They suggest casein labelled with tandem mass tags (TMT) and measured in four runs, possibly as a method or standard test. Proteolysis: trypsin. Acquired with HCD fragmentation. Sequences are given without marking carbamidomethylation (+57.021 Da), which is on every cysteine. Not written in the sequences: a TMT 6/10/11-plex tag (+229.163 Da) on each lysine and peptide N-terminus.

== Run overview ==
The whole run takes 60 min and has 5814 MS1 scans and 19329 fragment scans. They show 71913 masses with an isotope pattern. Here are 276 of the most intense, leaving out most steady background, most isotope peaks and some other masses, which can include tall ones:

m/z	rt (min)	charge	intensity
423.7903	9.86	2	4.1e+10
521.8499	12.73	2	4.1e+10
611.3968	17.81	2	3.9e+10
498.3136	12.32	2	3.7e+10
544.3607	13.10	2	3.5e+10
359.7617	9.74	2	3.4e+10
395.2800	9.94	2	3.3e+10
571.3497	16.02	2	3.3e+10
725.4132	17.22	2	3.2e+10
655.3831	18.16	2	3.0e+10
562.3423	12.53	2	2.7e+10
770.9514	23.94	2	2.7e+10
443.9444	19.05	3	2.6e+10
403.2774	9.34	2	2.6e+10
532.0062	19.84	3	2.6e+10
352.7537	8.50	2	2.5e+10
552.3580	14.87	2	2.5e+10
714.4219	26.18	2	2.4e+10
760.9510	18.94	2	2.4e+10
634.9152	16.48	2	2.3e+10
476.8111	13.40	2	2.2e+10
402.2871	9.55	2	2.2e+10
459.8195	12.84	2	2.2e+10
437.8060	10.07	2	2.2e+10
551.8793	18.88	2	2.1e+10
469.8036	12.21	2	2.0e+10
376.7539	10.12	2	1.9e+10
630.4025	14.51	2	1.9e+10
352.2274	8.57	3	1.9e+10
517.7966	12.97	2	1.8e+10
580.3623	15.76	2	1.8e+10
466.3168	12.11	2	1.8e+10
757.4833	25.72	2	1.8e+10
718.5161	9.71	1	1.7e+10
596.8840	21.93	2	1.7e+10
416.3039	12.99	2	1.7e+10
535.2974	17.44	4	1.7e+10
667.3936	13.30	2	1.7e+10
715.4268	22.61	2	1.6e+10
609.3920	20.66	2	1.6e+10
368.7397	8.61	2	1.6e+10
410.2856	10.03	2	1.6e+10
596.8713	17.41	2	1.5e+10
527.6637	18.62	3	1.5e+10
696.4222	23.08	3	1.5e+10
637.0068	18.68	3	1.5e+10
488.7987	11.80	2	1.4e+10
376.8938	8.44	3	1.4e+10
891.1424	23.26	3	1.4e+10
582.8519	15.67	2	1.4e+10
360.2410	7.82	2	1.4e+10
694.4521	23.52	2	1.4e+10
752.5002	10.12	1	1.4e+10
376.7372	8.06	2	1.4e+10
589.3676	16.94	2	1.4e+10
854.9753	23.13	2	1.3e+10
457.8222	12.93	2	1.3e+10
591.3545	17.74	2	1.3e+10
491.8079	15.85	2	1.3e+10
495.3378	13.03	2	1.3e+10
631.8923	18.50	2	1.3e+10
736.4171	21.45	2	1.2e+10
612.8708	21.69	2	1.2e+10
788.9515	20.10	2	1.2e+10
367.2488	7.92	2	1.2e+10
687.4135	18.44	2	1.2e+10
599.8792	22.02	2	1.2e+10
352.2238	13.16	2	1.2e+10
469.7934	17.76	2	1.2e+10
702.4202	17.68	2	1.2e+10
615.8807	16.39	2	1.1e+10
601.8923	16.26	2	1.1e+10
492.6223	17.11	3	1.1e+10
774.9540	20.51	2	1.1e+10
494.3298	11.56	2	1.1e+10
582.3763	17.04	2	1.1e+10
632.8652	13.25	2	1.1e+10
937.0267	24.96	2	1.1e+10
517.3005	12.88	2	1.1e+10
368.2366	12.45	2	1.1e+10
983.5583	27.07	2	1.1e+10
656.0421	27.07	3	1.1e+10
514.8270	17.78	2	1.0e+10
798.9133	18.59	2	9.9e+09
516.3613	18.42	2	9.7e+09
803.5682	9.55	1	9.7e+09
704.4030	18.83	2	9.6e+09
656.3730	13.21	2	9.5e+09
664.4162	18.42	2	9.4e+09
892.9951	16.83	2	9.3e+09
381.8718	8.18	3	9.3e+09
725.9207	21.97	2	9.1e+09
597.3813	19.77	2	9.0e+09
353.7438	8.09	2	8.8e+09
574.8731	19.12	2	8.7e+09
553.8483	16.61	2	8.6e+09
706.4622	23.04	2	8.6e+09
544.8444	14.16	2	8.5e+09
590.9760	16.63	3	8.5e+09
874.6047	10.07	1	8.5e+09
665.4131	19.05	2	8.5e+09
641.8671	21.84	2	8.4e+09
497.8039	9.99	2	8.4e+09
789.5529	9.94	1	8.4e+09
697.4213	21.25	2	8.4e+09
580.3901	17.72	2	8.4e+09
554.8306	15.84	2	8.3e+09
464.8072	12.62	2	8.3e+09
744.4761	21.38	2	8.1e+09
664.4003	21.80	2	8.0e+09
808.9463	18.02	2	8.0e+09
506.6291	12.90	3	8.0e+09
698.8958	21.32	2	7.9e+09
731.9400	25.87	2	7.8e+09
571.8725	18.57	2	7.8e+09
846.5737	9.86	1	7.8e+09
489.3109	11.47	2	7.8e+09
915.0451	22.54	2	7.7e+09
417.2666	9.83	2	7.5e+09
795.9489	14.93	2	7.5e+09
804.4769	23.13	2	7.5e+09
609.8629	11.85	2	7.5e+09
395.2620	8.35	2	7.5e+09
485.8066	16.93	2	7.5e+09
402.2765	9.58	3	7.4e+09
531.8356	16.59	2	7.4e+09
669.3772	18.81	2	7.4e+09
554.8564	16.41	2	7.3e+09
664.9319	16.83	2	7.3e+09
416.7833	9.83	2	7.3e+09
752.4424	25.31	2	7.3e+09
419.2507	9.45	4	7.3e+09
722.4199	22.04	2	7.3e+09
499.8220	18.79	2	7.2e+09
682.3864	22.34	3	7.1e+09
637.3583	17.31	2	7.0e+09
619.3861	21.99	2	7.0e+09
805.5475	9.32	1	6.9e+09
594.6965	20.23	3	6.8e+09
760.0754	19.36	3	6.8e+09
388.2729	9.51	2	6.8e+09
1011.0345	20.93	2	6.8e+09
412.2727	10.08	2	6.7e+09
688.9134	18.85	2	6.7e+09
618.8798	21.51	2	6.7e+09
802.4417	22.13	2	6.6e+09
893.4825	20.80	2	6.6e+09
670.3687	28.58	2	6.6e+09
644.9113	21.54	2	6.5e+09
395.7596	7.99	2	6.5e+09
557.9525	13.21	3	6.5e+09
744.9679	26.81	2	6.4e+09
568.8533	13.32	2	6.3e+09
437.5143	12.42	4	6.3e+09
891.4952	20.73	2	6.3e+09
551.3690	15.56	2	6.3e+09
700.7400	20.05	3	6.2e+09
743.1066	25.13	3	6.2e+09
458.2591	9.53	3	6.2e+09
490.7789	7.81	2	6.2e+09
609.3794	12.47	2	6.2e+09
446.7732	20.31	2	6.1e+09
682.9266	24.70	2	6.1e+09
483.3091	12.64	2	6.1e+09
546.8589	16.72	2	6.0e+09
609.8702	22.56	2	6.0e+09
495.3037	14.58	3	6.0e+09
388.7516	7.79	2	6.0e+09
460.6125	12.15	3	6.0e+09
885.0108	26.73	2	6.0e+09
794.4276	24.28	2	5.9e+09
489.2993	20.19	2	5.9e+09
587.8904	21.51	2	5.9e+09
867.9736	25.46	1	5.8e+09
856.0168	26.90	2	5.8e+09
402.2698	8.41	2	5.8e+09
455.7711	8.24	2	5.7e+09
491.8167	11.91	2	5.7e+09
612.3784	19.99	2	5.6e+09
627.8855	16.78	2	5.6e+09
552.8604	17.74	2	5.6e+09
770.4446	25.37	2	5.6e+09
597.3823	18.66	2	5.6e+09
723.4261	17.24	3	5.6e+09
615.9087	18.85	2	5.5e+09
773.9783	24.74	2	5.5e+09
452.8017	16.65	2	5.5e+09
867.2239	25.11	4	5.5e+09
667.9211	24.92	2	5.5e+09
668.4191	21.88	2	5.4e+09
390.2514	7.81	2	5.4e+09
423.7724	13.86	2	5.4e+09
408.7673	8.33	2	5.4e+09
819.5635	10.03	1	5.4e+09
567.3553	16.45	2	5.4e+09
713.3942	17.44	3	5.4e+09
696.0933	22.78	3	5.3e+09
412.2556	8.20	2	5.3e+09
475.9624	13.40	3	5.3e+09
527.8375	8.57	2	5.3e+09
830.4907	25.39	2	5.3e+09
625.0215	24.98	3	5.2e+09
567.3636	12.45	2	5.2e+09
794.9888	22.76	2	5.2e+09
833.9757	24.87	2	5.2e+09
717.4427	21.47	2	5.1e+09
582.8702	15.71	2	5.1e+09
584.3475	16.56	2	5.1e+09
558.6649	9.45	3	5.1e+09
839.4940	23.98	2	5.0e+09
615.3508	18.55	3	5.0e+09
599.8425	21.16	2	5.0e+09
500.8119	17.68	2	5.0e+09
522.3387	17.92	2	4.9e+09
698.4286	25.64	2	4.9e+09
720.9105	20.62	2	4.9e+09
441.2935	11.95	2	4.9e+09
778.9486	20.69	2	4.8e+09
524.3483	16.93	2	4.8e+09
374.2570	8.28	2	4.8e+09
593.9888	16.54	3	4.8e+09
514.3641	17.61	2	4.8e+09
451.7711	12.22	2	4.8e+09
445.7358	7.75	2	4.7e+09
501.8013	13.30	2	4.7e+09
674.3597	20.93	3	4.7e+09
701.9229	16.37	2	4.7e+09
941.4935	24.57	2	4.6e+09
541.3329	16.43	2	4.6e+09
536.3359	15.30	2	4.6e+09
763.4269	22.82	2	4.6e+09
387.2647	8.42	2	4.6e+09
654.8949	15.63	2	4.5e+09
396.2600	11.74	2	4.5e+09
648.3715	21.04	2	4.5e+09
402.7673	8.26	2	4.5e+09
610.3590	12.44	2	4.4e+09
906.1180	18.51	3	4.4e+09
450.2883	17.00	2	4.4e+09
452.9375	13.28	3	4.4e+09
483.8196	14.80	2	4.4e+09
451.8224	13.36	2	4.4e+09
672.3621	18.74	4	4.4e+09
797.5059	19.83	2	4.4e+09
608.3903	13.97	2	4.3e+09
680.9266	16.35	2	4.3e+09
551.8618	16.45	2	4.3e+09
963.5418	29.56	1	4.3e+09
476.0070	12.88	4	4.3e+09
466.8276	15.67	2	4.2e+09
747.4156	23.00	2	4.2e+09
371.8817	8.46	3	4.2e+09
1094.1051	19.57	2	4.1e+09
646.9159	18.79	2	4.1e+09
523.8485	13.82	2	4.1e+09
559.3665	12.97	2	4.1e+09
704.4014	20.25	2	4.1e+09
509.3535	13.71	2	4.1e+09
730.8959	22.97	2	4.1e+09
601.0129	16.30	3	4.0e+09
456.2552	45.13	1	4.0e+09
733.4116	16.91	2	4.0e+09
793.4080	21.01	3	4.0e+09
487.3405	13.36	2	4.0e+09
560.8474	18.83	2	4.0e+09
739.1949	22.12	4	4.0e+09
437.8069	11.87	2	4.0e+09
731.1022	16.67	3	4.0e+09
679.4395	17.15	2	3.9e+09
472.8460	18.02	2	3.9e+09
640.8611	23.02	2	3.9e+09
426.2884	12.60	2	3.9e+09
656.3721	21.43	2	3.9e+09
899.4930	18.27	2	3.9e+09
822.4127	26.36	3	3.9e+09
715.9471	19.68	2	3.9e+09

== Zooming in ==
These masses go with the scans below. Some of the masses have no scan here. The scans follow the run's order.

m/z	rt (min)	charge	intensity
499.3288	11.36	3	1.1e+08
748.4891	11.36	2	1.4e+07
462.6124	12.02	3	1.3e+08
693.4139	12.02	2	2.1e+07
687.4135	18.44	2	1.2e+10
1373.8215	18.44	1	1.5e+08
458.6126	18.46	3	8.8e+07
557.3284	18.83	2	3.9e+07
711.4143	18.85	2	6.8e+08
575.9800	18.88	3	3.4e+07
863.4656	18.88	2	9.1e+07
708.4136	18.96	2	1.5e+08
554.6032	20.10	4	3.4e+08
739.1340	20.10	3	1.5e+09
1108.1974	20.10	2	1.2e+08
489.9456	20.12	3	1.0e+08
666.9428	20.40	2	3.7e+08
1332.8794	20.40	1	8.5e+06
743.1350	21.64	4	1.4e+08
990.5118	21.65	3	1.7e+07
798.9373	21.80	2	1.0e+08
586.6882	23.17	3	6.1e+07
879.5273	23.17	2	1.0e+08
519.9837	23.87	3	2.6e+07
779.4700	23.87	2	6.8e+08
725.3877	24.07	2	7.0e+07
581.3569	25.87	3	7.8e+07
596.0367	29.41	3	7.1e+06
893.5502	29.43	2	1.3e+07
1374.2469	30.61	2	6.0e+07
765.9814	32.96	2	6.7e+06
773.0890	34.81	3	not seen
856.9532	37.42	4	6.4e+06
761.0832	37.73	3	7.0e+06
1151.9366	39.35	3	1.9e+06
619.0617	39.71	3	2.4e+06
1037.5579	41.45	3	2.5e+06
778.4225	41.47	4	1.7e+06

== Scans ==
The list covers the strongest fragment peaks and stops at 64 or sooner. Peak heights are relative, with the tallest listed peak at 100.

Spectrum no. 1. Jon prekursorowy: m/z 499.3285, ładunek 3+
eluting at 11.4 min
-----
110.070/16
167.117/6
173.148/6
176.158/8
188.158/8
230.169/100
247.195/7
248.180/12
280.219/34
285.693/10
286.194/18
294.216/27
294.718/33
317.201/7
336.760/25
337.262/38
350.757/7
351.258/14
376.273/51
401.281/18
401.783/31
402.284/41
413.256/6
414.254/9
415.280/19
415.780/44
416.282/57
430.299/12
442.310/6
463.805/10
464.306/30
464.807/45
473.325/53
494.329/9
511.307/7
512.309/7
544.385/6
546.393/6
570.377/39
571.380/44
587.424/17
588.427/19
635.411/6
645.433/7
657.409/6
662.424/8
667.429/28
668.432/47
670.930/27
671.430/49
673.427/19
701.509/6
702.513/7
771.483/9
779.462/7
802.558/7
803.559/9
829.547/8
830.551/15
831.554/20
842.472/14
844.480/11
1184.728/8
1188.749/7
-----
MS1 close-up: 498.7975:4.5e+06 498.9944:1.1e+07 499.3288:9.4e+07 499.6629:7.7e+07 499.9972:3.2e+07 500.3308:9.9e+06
Interpretation: KIEPPPK
Confidence in the match: high
Fragment ions: 230.169 [tag ion] | 473.325 [y2] | 376.273 [y1] | 570.377 [y3] | 667.429 [y4] | 294.216 [b1++] | 415.280 [b3++] | 587.424 [b1] | 463.805 [b4++] | 285.693 [y3++] | 829.547 [b3] | 350.757 [b2++]

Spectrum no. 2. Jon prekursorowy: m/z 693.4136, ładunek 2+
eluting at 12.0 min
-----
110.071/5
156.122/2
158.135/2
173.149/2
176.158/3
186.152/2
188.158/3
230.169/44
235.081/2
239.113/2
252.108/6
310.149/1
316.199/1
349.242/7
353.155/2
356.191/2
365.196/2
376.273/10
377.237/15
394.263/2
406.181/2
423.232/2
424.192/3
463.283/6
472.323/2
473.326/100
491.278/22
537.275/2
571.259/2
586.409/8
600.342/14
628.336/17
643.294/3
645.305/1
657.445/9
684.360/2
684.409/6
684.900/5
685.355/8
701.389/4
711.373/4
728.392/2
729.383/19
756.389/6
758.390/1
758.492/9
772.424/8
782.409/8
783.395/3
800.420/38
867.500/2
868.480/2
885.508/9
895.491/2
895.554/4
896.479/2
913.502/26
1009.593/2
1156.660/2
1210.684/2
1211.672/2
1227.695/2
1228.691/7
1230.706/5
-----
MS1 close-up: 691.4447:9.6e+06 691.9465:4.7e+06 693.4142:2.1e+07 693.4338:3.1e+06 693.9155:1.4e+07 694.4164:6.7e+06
Interpretation: FNHTAIPK
Confidence in the match: high
Fragment ions: 473.326 [y2] | 230.169 [tag ion] | 800.420 [b5] | 913.502 [b6] | 491.278 [b2] | 729.383 [b4] | 628.336 [b3] | 377.237 [b1] | 600.342 [a3] | 376.273 [y1] | 758.492 [y5] | 657.445 [y4] | 885.508 [a6] | 586.409 [y3] | 782.409 [b5-H2O] | 772.424 [a5] | 349.242 [a1] | 252.108 [internal NH] | 463.283 [a2] | 684.409 [parent-H2O++] | 110.071 [immonium H] | 684.900 [parent-NH3++] | 701.389 [a4] | 711.373 [b4-H2O] | 895.554 [y6] | 424.192 [internal NHTA] | 783.395 [b5-NH3] | 1009.593 [y7] | 896.479 [b6-NH3] | 895.491 [b6-H2O] | 365.196 [b4++] | 423.232 [internal HTAI] | 356.191 [b4-H2O++] | 239.113 [internal HT] | 353.155 [internal NHT] | 310.149 [internal HTA]

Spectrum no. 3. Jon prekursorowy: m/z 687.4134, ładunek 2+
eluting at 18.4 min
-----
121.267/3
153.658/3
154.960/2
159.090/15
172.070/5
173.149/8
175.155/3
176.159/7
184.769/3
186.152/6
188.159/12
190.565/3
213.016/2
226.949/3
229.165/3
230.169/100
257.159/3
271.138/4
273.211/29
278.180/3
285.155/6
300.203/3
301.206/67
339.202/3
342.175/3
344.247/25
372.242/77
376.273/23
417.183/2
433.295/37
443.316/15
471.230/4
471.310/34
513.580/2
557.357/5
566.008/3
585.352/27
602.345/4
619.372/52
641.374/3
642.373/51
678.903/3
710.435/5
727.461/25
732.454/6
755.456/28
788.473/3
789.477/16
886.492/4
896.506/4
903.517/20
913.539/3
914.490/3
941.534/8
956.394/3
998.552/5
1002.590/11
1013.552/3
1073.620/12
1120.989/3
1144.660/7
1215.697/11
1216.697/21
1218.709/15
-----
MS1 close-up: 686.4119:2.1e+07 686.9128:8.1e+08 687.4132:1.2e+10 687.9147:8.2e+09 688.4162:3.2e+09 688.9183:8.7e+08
Interpretation: AAVNGLWGK
Confidence in the match: high
Fragment ions: 230.169 [tag ion] | 372.242 [b2] | 301.206 [b1] | 619.372 [y3] | 642.373 [b5] | 433.295 [y2] | 471.310 [b3] | 273.211 [a1] | 755.456 [b6] | 585.352 [b4] | 727.461 [a6] | 344.247 [a2] | 376.273 [y1] | 903.517 [y6] | 789.477 [y5] | 159.090 [immonium W] | 443.316 [a3] | 1073.620 [y8] | 1002.590 [y7] | 941.534 [b7] | 732.454 [y4] | 285.155 [internal AVN] | 172.070 [internal NG] | 557.357 [a4] | 998.552 [b8] | 886.492 [y6-NH3] | 471.230 [internal NGLW] | 602.345 [y3-NH3] | 271.138 [internal VNG] | 913.539 [a7] | 678.903 [parent-NH3++] | 342.175 [internal AVNG]

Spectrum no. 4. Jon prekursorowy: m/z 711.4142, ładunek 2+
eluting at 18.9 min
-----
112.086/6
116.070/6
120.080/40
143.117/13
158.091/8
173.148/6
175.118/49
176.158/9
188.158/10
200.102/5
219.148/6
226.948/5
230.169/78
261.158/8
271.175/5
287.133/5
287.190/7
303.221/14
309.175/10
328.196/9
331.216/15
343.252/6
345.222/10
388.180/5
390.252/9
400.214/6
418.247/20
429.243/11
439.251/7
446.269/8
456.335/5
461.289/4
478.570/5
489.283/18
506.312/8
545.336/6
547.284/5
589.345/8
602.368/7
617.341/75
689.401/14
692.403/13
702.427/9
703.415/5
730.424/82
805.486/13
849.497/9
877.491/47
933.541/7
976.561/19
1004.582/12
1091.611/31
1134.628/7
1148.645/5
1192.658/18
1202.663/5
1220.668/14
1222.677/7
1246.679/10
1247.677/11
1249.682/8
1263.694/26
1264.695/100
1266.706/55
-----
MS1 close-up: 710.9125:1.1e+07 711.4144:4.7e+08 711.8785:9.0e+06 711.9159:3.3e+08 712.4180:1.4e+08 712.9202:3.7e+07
Interpretation: TSAQLFVTGIR
Confidence in the match: high
Fragment ions: 730.424 [b5] | 230.169 [tag ion] | 617.341 [b4] | 175.118 [y1] | 877.491 [b6] | 120.080 [immonium F] | 1091.611 [y10] | 418.247 [b2] | 976.561 [b7] | 489.283 [b3] | 331.216 [b1] | 303.221 [a1] | 692.403 [y6] | 805.486 [y7] | 1004.582 [y9] | 429.243 [y4-NH3] | 345.222 [y3] | 328.196 [y3-NH3] | 849.497 [a6] | 390.252 [a2] | 702.427 [a5] | 589.345 [a4] | 446.269 [y4] | 158.091 [y1-NH3] | 261.158 [internal LF] | 1134.628 [b9] | 933.541 [y8] | 545.336 [y5] | 400.214 [internal SAQL] | 112.086 [immonium R-NH3] | 287.133 [internal SAQ] | 271.175 [y2-NH3] | 200.102 [internal AQ] | 461.289 [a3]

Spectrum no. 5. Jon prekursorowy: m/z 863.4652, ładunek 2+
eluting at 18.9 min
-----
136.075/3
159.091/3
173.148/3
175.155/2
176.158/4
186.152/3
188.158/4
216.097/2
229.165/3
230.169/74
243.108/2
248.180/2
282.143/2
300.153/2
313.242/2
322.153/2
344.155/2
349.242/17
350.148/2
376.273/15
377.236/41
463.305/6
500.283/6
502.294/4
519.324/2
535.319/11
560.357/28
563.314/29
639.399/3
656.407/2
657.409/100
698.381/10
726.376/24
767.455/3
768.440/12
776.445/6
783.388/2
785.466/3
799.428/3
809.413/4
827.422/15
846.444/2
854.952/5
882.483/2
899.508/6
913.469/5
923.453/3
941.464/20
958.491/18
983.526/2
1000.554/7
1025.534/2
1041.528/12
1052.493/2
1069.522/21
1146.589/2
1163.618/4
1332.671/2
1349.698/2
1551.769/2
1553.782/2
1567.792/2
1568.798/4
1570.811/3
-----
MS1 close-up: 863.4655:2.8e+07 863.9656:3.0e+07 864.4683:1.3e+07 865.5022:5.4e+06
Interpretation: FWYTNQPPSK
Confidence in the match: high
Fragment ions: 657.409 [y4] | 230.169 [tag ion] | 377.236 [b1] | 563.314 [b2] | 560.357 [y3] | 726.376 [b3] | 1069.522 [b6] | 941.464 [b5] | 349.242 [a1] | 827.422 [b4] | 376.273 [y1] | 768.440 [y5-NH3] | 1041.528 [a6] | 535.319 [a2] | 698.381 [a3] | 1000.554 [y7] | 463.305 [y2] | 899.508 [y6] | 913.469 [a5] | 854.952 [parent-NH3++] | 1163.618 [y8] | 809.413 [b4-H2O] | 923.453 [b5-H2O] | 159.091 [immonium W] | 785.466 [y5] | 767.455 [y5-H2O] | 799.428 [a4] | 136.075 [immonium Y] | 639.399 [y4-H2O] | 1349.698 [y9] | 322.153 [internal WY-CO] | 1052.493 [b6-NH3] | 882.483 [y6-NH3] | 216.097 [internal TN] | 243.108 [internal NQ] | 983.526 [y7-NH3] | 350.148 [internal WY] | 344.155 [internal TNQ] | 1146.589 [y8-NH3] | 282.143 [internal PPS]

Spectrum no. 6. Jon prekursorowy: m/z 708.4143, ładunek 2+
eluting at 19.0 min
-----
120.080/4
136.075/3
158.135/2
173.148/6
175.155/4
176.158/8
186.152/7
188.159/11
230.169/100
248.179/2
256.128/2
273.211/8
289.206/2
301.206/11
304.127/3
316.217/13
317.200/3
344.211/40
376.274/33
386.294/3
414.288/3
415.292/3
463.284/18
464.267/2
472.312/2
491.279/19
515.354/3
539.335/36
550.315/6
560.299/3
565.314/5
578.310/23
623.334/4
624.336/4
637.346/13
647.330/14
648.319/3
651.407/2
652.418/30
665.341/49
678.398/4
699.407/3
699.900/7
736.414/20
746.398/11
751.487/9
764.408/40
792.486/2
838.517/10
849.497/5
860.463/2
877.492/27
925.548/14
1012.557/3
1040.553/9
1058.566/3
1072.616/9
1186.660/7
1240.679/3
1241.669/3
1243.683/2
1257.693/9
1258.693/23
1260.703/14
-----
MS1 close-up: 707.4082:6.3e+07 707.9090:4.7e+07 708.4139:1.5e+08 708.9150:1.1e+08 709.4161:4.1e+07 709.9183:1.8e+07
Interpretation: NFSSVLYK
Confidence in the match: high
Fragment ions: 230.169 [tag ion] | 665.341 [b4] | 764.408 [b5] | 344.211 [b1] | 539.335 [y2] | 376.274 [y1] | 652.418 [y3] | 877.492 [b6] | 578.310 [b3] | 736.414 [a5] | 491.279 [b2] | 925.548 [y6] | 647.330 [b4-H2O] | 316.217 [a1] | 637.346 [a4] | 746.398 [b5-H2O] | 838.517 [y5] | 1072.616 [y7] | 1040.553 [b7] | 751.487 [y4] | 699.900 [parent-NH3++] | 550.315 [a3] | 849.497 [a6] | 120.080 [immonium F] | 136.075 [immonium Y] | 699.407 [parent-H2O++] | 1012.557 [a7] | 648.319 [b4-NH3] | 560.299 [b3-H2O] | 860.463 [b6-NH3]

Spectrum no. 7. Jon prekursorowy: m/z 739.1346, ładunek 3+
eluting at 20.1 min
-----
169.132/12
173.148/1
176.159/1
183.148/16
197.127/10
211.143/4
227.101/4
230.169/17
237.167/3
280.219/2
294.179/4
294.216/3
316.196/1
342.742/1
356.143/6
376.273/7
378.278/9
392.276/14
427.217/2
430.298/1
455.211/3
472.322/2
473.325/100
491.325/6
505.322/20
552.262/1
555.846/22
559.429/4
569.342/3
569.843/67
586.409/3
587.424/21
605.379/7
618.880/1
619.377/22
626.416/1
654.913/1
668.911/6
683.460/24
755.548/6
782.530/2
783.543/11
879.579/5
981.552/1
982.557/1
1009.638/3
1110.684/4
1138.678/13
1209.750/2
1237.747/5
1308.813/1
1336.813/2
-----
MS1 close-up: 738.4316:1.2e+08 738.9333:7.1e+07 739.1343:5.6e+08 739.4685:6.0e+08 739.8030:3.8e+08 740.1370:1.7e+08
Interpretation: KPVPEEVVPVPIPK
Confidence in the match: high
Fragment ions: 473.325 [y2] | 569.843 [b6++] | 683.460 [y4] | 619.377 [b7++] | 587.424 [b1] | 505.322 [b5++] | 230.169 [tag ion] | 183.148 [internal PI-CO] | 392.276 [b3++] | 1138.678 [b6] | 169.132 [internal PV-CO] | 783.543 [b3] | 197.127 [internal PV] | 376.273 [y1] | 755.548 [a3] | 356.143 [internal PEE] | 668.911 [b8++] | 1237.747 [b7] | 879.579 [y6] | 211.143 [internal PI] | 559.429 [a1] | 294.179 [internal PVP] | 227.101 [internal PE] | 1110.684 [a6] | 586.409 [y3] | 455.211 [internal VPEE] | 1009.638 [b5] | 237.167 [y2++] | 294.216 [b1++] | 1209.750 [a7] | 782.530 [y5] | 1336.813 [b8] | 342.742 [b2++] | 552.262 [internal PVPEE] | 1308.813 [a8]

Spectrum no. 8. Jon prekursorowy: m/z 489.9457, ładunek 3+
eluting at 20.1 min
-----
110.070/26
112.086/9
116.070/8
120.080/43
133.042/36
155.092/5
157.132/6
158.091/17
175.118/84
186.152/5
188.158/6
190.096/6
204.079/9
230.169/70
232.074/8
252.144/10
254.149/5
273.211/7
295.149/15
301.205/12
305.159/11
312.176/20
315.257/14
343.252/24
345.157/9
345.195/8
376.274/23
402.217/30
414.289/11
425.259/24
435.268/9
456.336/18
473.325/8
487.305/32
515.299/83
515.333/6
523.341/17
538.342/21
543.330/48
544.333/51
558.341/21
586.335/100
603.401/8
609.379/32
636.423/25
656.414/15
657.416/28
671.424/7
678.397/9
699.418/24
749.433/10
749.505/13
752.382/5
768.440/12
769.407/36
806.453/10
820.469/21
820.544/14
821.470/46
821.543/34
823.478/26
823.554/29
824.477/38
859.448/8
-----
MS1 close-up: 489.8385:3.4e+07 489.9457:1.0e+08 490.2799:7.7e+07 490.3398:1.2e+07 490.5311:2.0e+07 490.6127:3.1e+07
Interpretation: DGLALCALIHR
Confidence in the match: high
Fragment ions: 586.335 [b4] | 175.118 [y1] | 515.299 [b3] | 230.169 [tag ion] | 133.042 [immonium C(cam)] | 769.407 [y6] | 609.379 [y5] | 487.305 [a3] | 402.217 [b2] | 110.070 [immonium H] | 425.259 [y3] | 699.418 [b5] | 538.342 [y4] | 558.341 [a4] | 312.176 [y2] | 158.091 [y1-NH3] | 295.149 [y2-NH3] | 345.157 [internal ALC] | 435.268 [internal ALIH] | 112.086 [immonium R-NH3] | 345.195 [b1] | 859.448 [b6] | 671.424 [a5] | 752.382 [y6-NH3]

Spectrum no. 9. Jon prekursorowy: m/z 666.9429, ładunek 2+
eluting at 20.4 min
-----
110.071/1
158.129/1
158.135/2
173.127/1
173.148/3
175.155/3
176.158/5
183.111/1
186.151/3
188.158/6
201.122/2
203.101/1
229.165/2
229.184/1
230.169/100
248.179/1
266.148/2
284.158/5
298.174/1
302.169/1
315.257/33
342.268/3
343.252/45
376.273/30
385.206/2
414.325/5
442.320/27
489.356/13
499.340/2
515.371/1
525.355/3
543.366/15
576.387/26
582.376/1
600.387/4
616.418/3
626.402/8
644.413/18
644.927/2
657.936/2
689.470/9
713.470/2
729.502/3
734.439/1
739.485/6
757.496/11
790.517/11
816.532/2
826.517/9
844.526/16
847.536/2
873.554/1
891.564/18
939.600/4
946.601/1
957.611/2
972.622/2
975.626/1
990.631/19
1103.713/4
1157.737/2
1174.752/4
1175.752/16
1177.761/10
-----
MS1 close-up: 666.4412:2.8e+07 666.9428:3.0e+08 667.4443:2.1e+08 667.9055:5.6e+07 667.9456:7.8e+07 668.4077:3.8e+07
Interpretation: IVTTLSIK
Confidence in the match: high
Fragment ions: 230.169 [tag ion] | 343.252 [b1] | 315.257 [a1] | 376.273 [y1] | 442.320 [b2] | 576.387 [y3] | 990.631 [y7] | 644.413 [b4] | 891.564 [y6] | 844.526 [b6] | 543.366 [b3] | 489.356 [y2] | 757.496 [b5] | 790.517 [y5] | 689.470 [y4] | 826.517 [b6-H2O] | 626.402 [b4-H2O] | 739.485 [b5-H2O] | 414.325 [a2] | 284.158 [internal VTT-H2O] | 939.600 [b7-H2O] | 729.502 [a5] | 616.418 [a4] | 525.355 [b3-H2O] | 957.611 [b7] | 972.622 [y7-H2O] | 816.532 [a6] | 201.122 [internal VT] | 657.936 [parent-H2O++] | 873.554 [y6-H2O] | 173.127 [internal VT-CO] | 302.169 [internal VTT] | 203.101 [internal TT] | 515.371 [a3] | 183.111 [internal VT-H2O]

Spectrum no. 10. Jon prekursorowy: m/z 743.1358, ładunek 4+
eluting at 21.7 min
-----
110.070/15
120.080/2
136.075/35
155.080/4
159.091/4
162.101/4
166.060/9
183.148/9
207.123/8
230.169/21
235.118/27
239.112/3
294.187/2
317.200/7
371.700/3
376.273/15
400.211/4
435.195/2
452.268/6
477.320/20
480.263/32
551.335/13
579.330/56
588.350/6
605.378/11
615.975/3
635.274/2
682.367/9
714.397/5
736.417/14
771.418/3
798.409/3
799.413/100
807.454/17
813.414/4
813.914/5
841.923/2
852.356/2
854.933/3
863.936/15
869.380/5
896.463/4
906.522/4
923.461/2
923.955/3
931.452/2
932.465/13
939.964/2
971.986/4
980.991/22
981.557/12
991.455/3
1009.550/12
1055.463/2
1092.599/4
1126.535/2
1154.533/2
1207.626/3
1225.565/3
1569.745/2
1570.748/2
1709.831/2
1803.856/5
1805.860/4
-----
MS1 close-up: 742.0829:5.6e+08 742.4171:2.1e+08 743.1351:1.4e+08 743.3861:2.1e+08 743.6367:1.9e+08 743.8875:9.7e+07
Interpretation: SYVYGPIPHTFDRDWVAMQTK
Confidence in the match: high
Fragment ions: 799.413 [b5] | 579.330 [b3] | 136.075 [immonium Y] | 480.263 [b2] | 235.118 [internal PH] | 980.991 [y14++] | 230.169 [tag ion] | 477.320 [y2] | 807.454 [y5] | 110.070 [immonium H] | 376.273 [y1] | 863.936 [y12++] | 736.417 [y4] | 551.335 [a3] | 932.465 [y13++] | 1009.550 [b7] | 981.557 [a7] | 605.378 [y3] | 682.367 [y9++] | 207.123 [internal PH-CO] | 317.200 [b1] | 588.350 [y3-NH3] | 452.268 [a2] | 813.914 [y11++ isotope] | 1092.599 [y7] | 155.080 [internal GP] | 813.414 [y11++] | 971.986 [y14-H2O++] | 896.463 [b6] | 906.522 [y6] | 159.091 [immonium W] | 854.933 [y12-H2O++] | 771.418 [a5] | 1207.626 [y8] | 239.112 [internal HT] | 923.955 [y13-NH3++] | 294.187 [y3-H2O++] | 1709.831 [y12-NH3] | 120.080 [immonium F] | 923.461 [y13-H2O++]

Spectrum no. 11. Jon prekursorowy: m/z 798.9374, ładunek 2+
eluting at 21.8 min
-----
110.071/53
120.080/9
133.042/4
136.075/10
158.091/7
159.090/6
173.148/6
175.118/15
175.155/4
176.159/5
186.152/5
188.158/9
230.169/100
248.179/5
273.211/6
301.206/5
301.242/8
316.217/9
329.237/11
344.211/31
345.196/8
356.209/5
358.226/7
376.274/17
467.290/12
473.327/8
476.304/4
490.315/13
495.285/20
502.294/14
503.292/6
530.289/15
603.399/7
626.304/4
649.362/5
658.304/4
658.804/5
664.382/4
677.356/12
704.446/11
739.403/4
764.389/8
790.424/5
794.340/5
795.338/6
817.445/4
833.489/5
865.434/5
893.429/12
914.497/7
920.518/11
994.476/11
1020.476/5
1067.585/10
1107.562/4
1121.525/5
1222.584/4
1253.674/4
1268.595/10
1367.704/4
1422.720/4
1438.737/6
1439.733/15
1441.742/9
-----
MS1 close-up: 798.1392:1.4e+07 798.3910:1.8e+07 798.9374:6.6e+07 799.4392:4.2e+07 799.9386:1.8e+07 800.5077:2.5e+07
Interpretation: NWFSETLNK
Confidence in the match: high
Fragment ions: 230.169 [tag ion] | 344.211 [b1] | 376.274 [y1] | 530.289 [b2] | 502.294 [a2] | 490.315 [y2] | 893.429 [b5] | 677.356 [b3] | 920.518 [y6] | 994.476 [b6] | 704.446 [y4] | 1067.585 [y7] | 316.217 [a1] | 120.080 [immonium F] | 764.389 [b4] | 603.399 [y3] | 159.090 [immonium W] | 649.362 [a3] | 790.424 [parent-NH3++] | 865.434 [a5] | 833.489 [y5] | 1253.674 [y8] | 1107.562 [b7]

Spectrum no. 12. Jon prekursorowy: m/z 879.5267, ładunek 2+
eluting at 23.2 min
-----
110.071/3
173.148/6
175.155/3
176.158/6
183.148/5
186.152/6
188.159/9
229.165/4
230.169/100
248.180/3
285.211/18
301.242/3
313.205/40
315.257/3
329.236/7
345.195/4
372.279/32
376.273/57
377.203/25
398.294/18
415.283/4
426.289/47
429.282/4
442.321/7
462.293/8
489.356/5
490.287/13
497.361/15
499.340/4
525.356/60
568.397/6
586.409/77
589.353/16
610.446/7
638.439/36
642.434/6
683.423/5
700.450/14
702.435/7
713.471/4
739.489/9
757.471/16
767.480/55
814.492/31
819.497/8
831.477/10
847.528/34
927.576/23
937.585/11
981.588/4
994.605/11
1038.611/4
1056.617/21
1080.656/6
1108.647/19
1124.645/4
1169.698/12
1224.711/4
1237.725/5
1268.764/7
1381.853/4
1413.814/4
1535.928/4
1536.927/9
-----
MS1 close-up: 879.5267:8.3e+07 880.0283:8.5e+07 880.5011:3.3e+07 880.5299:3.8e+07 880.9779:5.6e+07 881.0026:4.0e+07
Interpretation: M[Oxidation]IVIELGGNPLK
Confidence in the match: high
Fragment ions: 230.169 [tag ion] | 586.409 [y3] | 525.356 [b3-CH4SO] | 376.273 [y1] | 767.480 [b5-CH4SO] | 426.289 [b2-CH4SO] | 638.439 [b4-CH4SO] | 847.528 [parent-CH4SO++] | 814.492 [y6] | 377.203 [b1] | 927.576 [y7] | 1056.617 [y8] | 1108.647 [b9-CH4SO] | 757.471 [y5] | 589.353 [b3] | 700.450 [y4] | 490.287 [b2] | 1169.698 [y9] | 994.605 [b8-CH4SO] | 937.585 [b7-CH4SO] | 831.477 [b5] | 462.293 [a2] | 702.435 [b4] | 1268.764 [y10] | 568.397 [y3-H2O] | 489.356 [y2] | 683.423 [y4-NH3] | 1038.611 [y8-H2O] | 1381.853 [y11]

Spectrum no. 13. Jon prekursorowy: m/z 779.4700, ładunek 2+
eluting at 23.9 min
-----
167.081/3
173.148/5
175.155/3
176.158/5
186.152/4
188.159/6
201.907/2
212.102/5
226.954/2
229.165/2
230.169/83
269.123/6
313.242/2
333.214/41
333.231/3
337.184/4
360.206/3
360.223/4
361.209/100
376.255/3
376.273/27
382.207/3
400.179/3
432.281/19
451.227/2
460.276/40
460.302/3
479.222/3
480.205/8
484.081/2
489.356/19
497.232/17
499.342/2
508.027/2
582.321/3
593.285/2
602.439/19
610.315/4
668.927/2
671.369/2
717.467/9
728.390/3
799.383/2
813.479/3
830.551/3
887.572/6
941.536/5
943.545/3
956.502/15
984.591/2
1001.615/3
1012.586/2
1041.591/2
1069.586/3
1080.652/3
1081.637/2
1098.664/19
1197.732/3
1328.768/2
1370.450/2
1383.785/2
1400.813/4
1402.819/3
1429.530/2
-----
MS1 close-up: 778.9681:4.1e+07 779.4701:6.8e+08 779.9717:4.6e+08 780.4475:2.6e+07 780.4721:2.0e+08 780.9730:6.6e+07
Interpretation: MVPNGLDILK
Confidence in the match: high
Fragment ions: 361.209 [b1] | 230.169 [tag ion] | 333.214 [a1] | 460.276 [b2] | 376.273 [y1] | 489.356 [y2] | 602.439 [y3] | 1098.664 [y8] | 432.281 [a2] | 497.232 [internal PNGLD] | 956.502 [b7] | 717.467 [y4] | 887.572 [y6] | 269.123 [internal PNG] | 212.102 [internal PN] | 610.315 [internal PNGLDI] | 728.390 [b5] | 1001.615 [y7] | 1069.586 [b8] | 382.207 [internal PNGL] | 830.551 [y5] | 1080.652 [y8-H2O] | 1197.732 [y9] | 400.179 [internal NGLD] | 1081.637 [y8-NH3] | 1041.591 [a8] | 671.369 [b4] | 984.591 [y7-NH3]

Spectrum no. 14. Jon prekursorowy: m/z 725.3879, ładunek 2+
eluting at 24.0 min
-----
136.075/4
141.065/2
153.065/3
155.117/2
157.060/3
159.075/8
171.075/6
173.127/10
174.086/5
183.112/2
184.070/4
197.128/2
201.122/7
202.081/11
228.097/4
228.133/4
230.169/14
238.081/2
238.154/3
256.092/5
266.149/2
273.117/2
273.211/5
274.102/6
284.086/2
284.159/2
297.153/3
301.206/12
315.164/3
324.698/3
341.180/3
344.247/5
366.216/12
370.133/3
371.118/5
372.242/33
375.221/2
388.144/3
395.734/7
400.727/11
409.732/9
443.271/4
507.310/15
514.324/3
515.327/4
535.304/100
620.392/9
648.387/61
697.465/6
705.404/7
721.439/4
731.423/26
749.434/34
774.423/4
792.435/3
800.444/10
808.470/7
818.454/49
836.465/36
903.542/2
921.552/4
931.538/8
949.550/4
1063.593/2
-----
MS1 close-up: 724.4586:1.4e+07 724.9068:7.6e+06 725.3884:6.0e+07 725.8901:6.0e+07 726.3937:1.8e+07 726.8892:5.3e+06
Interpretation: not identified

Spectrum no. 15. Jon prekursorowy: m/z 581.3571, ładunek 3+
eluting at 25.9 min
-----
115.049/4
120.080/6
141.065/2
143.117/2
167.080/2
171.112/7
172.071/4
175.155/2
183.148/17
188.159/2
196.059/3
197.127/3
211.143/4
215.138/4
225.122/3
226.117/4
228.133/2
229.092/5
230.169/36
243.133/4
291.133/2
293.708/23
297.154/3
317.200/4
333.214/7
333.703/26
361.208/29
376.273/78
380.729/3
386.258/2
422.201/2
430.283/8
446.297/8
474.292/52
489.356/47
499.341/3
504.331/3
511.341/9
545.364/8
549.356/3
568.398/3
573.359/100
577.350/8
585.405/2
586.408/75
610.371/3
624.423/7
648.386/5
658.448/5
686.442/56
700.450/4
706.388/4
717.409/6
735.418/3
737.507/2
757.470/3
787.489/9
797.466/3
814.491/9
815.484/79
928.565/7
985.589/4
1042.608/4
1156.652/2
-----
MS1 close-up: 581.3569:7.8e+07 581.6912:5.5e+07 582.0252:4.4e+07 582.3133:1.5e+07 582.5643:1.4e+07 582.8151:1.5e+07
Against scan 12, the neutral mass is about 15.99 Da lighter. Recurring here: scan 12's y1, y2, y3, y4, y5 and y6. Moved by the same mass: that scan's b1 to 361.208, b2 to 474.292, b3 to 573.359, b4 to 686.442, b5 to 815.484.
Interpretation: MIVIELGGNPLK
Confidence in the match: high
Fragment ions: 573.359 [b3] | 815.484 [b5] | 376.273 [y1] | 586.408 [y3] | 686.442 [b4] | 474.292 [b2] | 489.356 [y2] | 230.169 [tag ion] | 361.208 [b1] | 293.708 [y3++] | 183.148 [internal PL-CO] | 787.489 [a5] | 814.491 [y6] | 545.364 [a3] | 446.297 [a2] | 333.214 [a1] | 171.112 [internal LG] | 928.565 [b6] | 229.092 [internal GGN] | 658.448 [a4] | 115.049 [internal GG] | 243.133 [internal IE] | 215.138 [internal IE-CO] | 1042.608 [b8] | 985.589 [b7] | 700.450 [y4] | 211.143 [internal PL] | 172.071 [internal GN] | 225.122 [internal IE-H2O] | 797.466 [b5-H2O] | 757.470 [y5] | 568.398 [y3-H2O] | 228.133 [internal LGG] | 143.117 [internal LG-CO] | 1156.652 [b9]

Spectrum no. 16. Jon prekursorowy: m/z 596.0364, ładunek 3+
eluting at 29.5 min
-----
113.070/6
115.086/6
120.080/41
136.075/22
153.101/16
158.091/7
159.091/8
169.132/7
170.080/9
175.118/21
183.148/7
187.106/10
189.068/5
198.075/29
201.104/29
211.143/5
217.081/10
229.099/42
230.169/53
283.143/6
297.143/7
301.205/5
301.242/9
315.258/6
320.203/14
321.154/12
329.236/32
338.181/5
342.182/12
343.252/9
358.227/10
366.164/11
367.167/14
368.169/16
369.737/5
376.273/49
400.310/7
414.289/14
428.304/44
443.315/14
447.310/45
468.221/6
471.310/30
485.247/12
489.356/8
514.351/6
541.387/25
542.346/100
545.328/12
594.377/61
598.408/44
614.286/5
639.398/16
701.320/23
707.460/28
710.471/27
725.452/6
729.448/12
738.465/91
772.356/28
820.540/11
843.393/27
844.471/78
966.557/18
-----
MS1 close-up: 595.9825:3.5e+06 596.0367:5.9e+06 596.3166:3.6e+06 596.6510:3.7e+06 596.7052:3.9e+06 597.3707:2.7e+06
Interpretation: AGLAPVPMIIFAK
Confidence in the match: high
Fragment ions: 542.346 [b4] | 738.465 [b6] | 594.377 [y3] | 230.169 [tag ion] | 376.273 [y1] | 447.310 [y2] | 120.080 [immonium F] | 471.310 [b3] | 707.460 [y4] | 710.471 [a6] | 966.557 [b8] | 639.398 [b5] | 443.315 [a3] | 342.182 [internal PMI] | 820.540 [y5] | 358.227 [b2] | 514.351 [a4] | 301.205 [b1]
Likely co-fragmented peptide: VVIGMDVAASEFYR/3 at m/z 595.98, with 175.118 [y1] | 338.181 [y2] | 428.304 [b2] | 485.247 [y3] | 541.387 [b3] | 598.408 [b4] | 614.286 [y4] | 701.320 [y5] | 729.448 [b5] | 772.356 [y6] | 843.393 [y7] | 844.471 [b6]

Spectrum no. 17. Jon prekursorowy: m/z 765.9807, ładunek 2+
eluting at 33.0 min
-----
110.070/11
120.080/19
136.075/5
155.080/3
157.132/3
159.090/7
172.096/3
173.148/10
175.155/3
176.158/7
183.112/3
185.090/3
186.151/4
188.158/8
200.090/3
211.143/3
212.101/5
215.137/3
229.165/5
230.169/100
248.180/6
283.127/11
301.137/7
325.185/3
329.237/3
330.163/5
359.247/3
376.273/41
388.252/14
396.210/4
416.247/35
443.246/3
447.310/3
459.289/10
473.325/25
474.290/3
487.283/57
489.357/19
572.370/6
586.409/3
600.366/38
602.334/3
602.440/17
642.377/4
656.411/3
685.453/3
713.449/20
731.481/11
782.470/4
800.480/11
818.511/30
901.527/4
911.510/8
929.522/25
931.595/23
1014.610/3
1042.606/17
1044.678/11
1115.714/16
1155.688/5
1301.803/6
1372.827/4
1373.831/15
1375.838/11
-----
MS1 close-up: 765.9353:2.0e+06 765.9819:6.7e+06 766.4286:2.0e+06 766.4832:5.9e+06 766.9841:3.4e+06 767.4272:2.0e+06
Interpretation: WAIISELLK
Confidence in the match: high
Fragment ions: 230.169 [tag ion] | 487.283 [b2] | 376.273 [y1] | 600.366 [b3] | 416.247 [b1] | 818.511 [y5] | 929.522 [b6] | 931.595 [y6] | 713.449 [b4] | 489.357 [y2] | 602.440 [y3] | 1042.606 [b7] | 1115.714 [y8] | 388.252 [a1] | 1044.678 [y7] | 800.480 [b5] | 731.481 [y4] | 459.289 [a2] | 911.510 [b6-H2O] | 159.090 [immonium W] | 572.370 [a3] | 330.163 [internal ISE] | 1155.688 [b8] | 782.470 [b5-H2O] | 901.527 [a6] | 1014.610 [a7] | 443.246 [internal IISE] | 359.247 [y1-NH3] | 685.453 [a4]

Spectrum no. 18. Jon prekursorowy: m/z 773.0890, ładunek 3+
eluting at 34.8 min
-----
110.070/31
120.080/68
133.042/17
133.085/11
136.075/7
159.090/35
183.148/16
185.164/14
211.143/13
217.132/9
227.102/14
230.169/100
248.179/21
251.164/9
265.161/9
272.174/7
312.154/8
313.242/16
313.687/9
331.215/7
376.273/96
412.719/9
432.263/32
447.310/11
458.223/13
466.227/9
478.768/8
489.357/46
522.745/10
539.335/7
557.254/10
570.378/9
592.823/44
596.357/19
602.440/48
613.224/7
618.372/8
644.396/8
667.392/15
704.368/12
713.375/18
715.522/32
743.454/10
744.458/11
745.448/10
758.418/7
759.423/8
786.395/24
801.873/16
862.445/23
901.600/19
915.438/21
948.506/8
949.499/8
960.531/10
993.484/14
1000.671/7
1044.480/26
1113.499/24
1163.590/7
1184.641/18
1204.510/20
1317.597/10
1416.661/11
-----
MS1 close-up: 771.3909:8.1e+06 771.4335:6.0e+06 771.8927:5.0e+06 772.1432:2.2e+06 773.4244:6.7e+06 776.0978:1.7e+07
Interpretation: TTPPCEECIVWLLLK
Confidence in the match: high
Fragment ions: 230.169 [tag ion] | 376.273 [y1] | 602.440 [y3] | 489.357 [y2] | 159.090 [immonium W] | 432.263 [b2] | 715.522 [y4] | 1044.480 [b7] | 786.395 [b5] | 915.438 [b6] | 1204.510 [b8] | 901.600 [y5] | 133.042 [immonium C(cam)] | 1416.661 [b10] | 1317.597 [b9] | 331.215 [b1] | 613.224 [internal PPCEE] | 1000.671 [y6]

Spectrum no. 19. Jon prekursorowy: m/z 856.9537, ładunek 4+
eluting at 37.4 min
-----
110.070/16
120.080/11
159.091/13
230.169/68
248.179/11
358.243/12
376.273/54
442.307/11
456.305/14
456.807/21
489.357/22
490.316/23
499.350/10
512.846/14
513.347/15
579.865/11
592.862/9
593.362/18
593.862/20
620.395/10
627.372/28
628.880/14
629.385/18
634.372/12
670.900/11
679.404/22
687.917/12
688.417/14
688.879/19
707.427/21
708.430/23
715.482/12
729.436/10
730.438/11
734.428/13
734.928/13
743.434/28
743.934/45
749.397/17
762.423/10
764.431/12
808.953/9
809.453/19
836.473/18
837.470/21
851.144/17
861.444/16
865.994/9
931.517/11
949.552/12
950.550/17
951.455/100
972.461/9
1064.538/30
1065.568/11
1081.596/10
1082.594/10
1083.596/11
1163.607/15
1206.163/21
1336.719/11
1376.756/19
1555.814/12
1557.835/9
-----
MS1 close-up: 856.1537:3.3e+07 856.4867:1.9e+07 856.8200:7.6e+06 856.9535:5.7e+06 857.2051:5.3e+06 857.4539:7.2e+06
Interpretation: VSFADSDIVPPASTWVFPTLGIMHHNK
Confidence in the match: fairly high
Fragment ions: 951.455 [b7] | 230.169 [tag ion] | 376.273 [y1] | 1064.538 [b8] | 627.372 [y3] | 490.316 [y2] | 688.879 [y10++] | 1376.756 [y10] | 749.397 [b5] | 110.070 [immonium H] | 1163.607 [b9] | 159.091 [immonium W] | 764.431 [y4] | 634.372 [b4] | 1065.568 [y7] | 120.080 [immonium F] | 762.423 [y11++]

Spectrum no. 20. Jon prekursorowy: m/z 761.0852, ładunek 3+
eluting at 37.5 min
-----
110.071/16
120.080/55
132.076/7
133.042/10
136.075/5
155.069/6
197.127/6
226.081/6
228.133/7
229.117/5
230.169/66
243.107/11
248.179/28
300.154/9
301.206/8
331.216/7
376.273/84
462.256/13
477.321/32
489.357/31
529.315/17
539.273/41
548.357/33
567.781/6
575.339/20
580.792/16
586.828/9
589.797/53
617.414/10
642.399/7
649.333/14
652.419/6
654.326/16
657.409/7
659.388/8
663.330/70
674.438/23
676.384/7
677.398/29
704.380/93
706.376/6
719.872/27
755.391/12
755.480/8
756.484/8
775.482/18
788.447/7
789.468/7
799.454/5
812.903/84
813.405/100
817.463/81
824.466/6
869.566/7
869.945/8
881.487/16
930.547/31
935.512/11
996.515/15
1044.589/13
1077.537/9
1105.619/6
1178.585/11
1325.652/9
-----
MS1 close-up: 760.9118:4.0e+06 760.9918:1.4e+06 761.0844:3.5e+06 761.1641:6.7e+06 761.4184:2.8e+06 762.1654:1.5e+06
Interpretation: TMLELLNQLDGFEATK
Confidence in the match: high
Fragment ions: 704.380 [b4] | 376.273 [y1] | 817.463 [b5] | 230.169 [tag ion] | 120.080 [immonium F] | 548.357 [y3] | 477.321 [y2] | 930.547 [b6] | 677.398 [y4] | 575.339 [b3] | 881.487 [y6] | 996.515 [y7] | 1044.589 [b7] | 462.256 [b2] | 659.388 [y4-H2O] | 789.468 [a5] | 676.384 [a4] | 331.216 [b1] | 824.466 [y5] | 799.454 [b5-H2O]

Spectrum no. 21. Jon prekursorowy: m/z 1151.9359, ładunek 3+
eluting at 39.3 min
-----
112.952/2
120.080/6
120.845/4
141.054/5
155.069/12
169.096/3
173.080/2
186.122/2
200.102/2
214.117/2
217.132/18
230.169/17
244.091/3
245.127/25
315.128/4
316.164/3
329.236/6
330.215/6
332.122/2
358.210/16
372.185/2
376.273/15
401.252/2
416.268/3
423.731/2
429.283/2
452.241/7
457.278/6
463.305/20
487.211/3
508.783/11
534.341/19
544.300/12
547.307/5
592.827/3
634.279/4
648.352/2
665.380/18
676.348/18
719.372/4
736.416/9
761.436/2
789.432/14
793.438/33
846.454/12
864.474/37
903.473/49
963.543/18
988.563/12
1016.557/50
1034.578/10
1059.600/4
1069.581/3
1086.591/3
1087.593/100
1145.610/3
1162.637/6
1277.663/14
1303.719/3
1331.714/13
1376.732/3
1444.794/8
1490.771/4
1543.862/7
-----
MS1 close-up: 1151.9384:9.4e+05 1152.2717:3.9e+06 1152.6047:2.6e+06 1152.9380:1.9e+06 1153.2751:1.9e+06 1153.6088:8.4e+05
Interpretation: VSMELGGLAPFIVFDSANVDQAVAGAMASK
Confidence in the match: high
Fragment ions: 1087.593 [b9] | 1016.557 [b8] | 903.473 [b7] | 864.474 [y7] | 793.438 [y6] | 245.127 [internal PF] | 463.305 [y2] | 534.341 [y3] | 665.380 [y4] | 963.543 [y8] | 217.132 [internal PF-CO] | 676.348 [b4] | 230.169 [tag ion] | 358.210 [internal PFI] | 376.273 [y1] | 1277.663 [y11] | 789.432 [b5] | 1331.714 [b11] | 846.454 [b6] | 988.563 [a8] | 508.783 [y9-H2O++] | 1034.578 [y9] | 736.416 [y5] | 1444.794 [b12] | 1543.862 [b13] | 457.278 [internal PFIV] | 120.080 [immonium F] | 1162.637 [y10] | 329.236 [b1] | 547.307 [b3] | 315.128 [internal DQA] | 1490.771 [y13] | 1059.600 [a9] | 719.372 [internal PFIVFD] | 316.164 [internal APF] | 416.268 [b2] | 1145.610 [y10-NH3] | 1069.581 [b9-H2O] | 244.091 [internal DQ] | 1303.719 [a11] | 1376.732 [y12] | 169.096 [internal AP] | 214.117 [internal NV] | 423.731 [y7-H2O++] | 648.352 [y4-NH3] | 186.122 [internal NV-CO] | 372.185 [internal SANV] | 761.436 [a5] | 200.102 [internal QA]

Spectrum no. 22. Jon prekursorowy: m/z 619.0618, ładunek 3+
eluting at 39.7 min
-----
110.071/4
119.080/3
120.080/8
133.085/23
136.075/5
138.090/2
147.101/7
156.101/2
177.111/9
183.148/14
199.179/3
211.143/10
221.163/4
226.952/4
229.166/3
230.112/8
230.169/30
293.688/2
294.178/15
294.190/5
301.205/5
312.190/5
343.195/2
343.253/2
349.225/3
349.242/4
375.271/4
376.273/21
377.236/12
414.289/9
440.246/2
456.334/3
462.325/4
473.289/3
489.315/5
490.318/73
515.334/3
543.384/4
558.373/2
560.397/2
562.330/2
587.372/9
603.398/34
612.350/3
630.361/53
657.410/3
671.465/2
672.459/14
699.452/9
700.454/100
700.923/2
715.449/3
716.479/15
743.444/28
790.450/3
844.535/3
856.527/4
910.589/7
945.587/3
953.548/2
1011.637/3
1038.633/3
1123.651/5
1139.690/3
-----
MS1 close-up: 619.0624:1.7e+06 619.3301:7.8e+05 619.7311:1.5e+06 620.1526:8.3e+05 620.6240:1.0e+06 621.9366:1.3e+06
Interpretation: FLPLPLTQLLNK
Confidence in the match: high
Fragment ions: 700.454 [b4] | 490.318 [b2] | 603.398 [y3] | 230.169 [tag ion] | 376.273 [y1] | 294.178 [internal PLT-H2O] | 716.479 [y4] | 672.459 [a4] | 183.148 [internal LP-CO] | 377.236 [b1] | 211.143 [internal LP] | 587.372 [b3] | 699.452 [y4-NH3] | 120.080 [immonium F] | 230.112 [internal TQ] | 910.589 [b6] | 312.190 [internal PLT] | 349.242 [a1] | 462.325 [a2] | 1011.637 [b7] | 844.535 [y5] | 1139.690 [b8] | 473.289 [y2-NH3] | 945.587 [y6] | 293.688 [y3-NH3++] | 343.195 [internal LTQ] | 440.246 [internal PLTQ]

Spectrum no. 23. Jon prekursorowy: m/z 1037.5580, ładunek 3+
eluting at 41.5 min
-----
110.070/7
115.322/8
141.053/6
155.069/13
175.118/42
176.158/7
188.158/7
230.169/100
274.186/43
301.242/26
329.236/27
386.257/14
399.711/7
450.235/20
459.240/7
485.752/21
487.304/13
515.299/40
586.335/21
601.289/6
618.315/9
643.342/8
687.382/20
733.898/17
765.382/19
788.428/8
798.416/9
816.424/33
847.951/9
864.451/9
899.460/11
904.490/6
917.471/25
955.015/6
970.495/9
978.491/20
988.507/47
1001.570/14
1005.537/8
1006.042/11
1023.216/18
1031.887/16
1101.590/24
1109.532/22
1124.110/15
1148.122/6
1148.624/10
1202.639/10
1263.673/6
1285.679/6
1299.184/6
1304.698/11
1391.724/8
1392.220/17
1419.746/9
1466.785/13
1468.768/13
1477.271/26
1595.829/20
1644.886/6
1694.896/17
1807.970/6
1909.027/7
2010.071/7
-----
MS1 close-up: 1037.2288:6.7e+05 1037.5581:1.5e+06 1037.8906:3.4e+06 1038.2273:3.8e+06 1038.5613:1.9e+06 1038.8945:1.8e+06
Interpretation: VGEATETALTTLVEKMNVFNTEVR
Confidence in the match: high
Fragment ions: 230.169 [tag ion] | 988.507 [b8] | 274.186 [y2] | 175.118 [y1] | 515.299 [b3] | 816.424 [b6] | 329.236 [b1] | 301.242 [a1] | 917.471 [b7] | 1101.590 [b9] | 1109.532 [y9] | 586.335 [b4] | 978.491 [y8] | 687.382 [b5] | 1595.829 [y11] | 765.382 [y6] | 733.898 [y10++] | 1392.220 [y23++ isotope] | 1694.896 [y12] | 1031.887 [parent-NH3+++] | 1124.110 [b17++] | 1001.570 [b15++] | 386.257 [b2] | 1468.768 [b23++] | 487.304 [a3] | 1466.785 [y10] | 1006.042 [y15++ isotope] | 899.460 [b7-H2O] | 1148.624 [y18++ isotope] | 1202.639 [b10] | 798.416 [y11++] | 847.951 [y12++] | 618.315 [y5] | 970.495 [b8-H2O] | 864.451 [y7] | 1391.724 [y23++] | 788.428 [a6] | 1005.537 [y15++] | 1909.027 [y14] | 2010.071 [y15] | 955.015 [y14++] | 1807.970 [y13] | 904.490 [y13++] | 1148.122 [y18++] | 1285.679 [b11-H2O] | 1644.886 [b14] | 601.289 [y5-NH3]

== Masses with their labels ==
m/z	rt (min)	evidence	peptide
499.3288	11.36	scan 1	KIEPPPK
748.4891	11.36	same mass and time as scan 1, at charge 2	KIEPPPK
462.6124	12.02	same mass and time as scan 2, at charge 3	FNHTAIPK
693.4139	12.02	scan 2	FNHTAIPK
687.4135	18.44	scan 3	AAVNGLWGK
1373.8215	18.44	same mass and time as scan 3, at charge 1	AAVNGLWGK
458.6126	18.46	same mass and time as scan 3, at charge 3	AAVNGLWGK
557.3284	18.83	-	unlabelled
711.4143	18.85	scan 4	TSAQLFVTGIR
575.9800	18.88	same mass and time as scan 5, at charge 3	FWYTNQPPSK
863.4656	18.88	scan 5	FWYTNQPPSK
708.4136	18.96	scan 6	NFSSVLYK
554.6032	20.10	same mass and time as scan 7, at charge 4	KPVPEEVVPVPIPK
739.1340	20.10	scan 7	KPVPEEVVPVPIPK
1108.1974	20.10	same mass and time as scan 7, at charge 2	KPVPEEVVPVPIPK
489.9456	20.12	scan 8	DGLALCALIHR
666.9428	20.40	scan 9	IVTTLSIK
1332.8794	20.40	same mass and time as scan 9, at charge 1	IVTTLSIK
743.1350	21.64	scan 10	SYVYGPIPHTFDRDWVAMQTK
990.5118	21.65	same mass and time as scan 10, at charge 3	SYVYGPIPHTFDRDWVAMQTK
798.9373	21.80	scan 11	NWFSETLNK
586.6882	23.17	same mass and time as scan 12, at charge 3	M[Oxidation]IVIELGGNPLK
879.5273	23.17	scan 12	M[Oxidation]IVIELGGNPLK
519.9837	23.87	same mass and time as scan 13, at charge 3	MVPNGLDILK
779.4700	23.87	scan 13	MVPNGLDILK
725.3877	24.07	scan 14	unlabelled
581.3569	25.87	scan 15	MIVIELGGNPLK
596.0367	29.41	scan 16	AGLAPVPMIIFAK
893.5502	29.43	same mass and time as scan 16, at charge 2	AGLAPVPMIIFAK
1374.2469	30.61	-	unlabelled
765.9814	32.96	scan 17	WAIISELLK
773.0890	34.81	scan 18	TTPPCEECIVWLLLK
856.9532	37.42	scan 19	VSFADSDIVPPASTWVFPTLGIMHHNK
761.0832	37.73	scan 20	TMLELLNQLDGFEATK
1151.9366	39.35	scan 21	VSMELGGLAPFIVFDSANVDQAVAGAMASK
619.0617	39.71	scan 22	FLPLPLTQLLNK
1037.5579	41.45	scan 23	VGEATETALTTLVEKMNVFNTEVR
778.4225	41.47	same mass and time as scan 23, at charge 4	VGEATETALTTLVEKMNVFNTEVR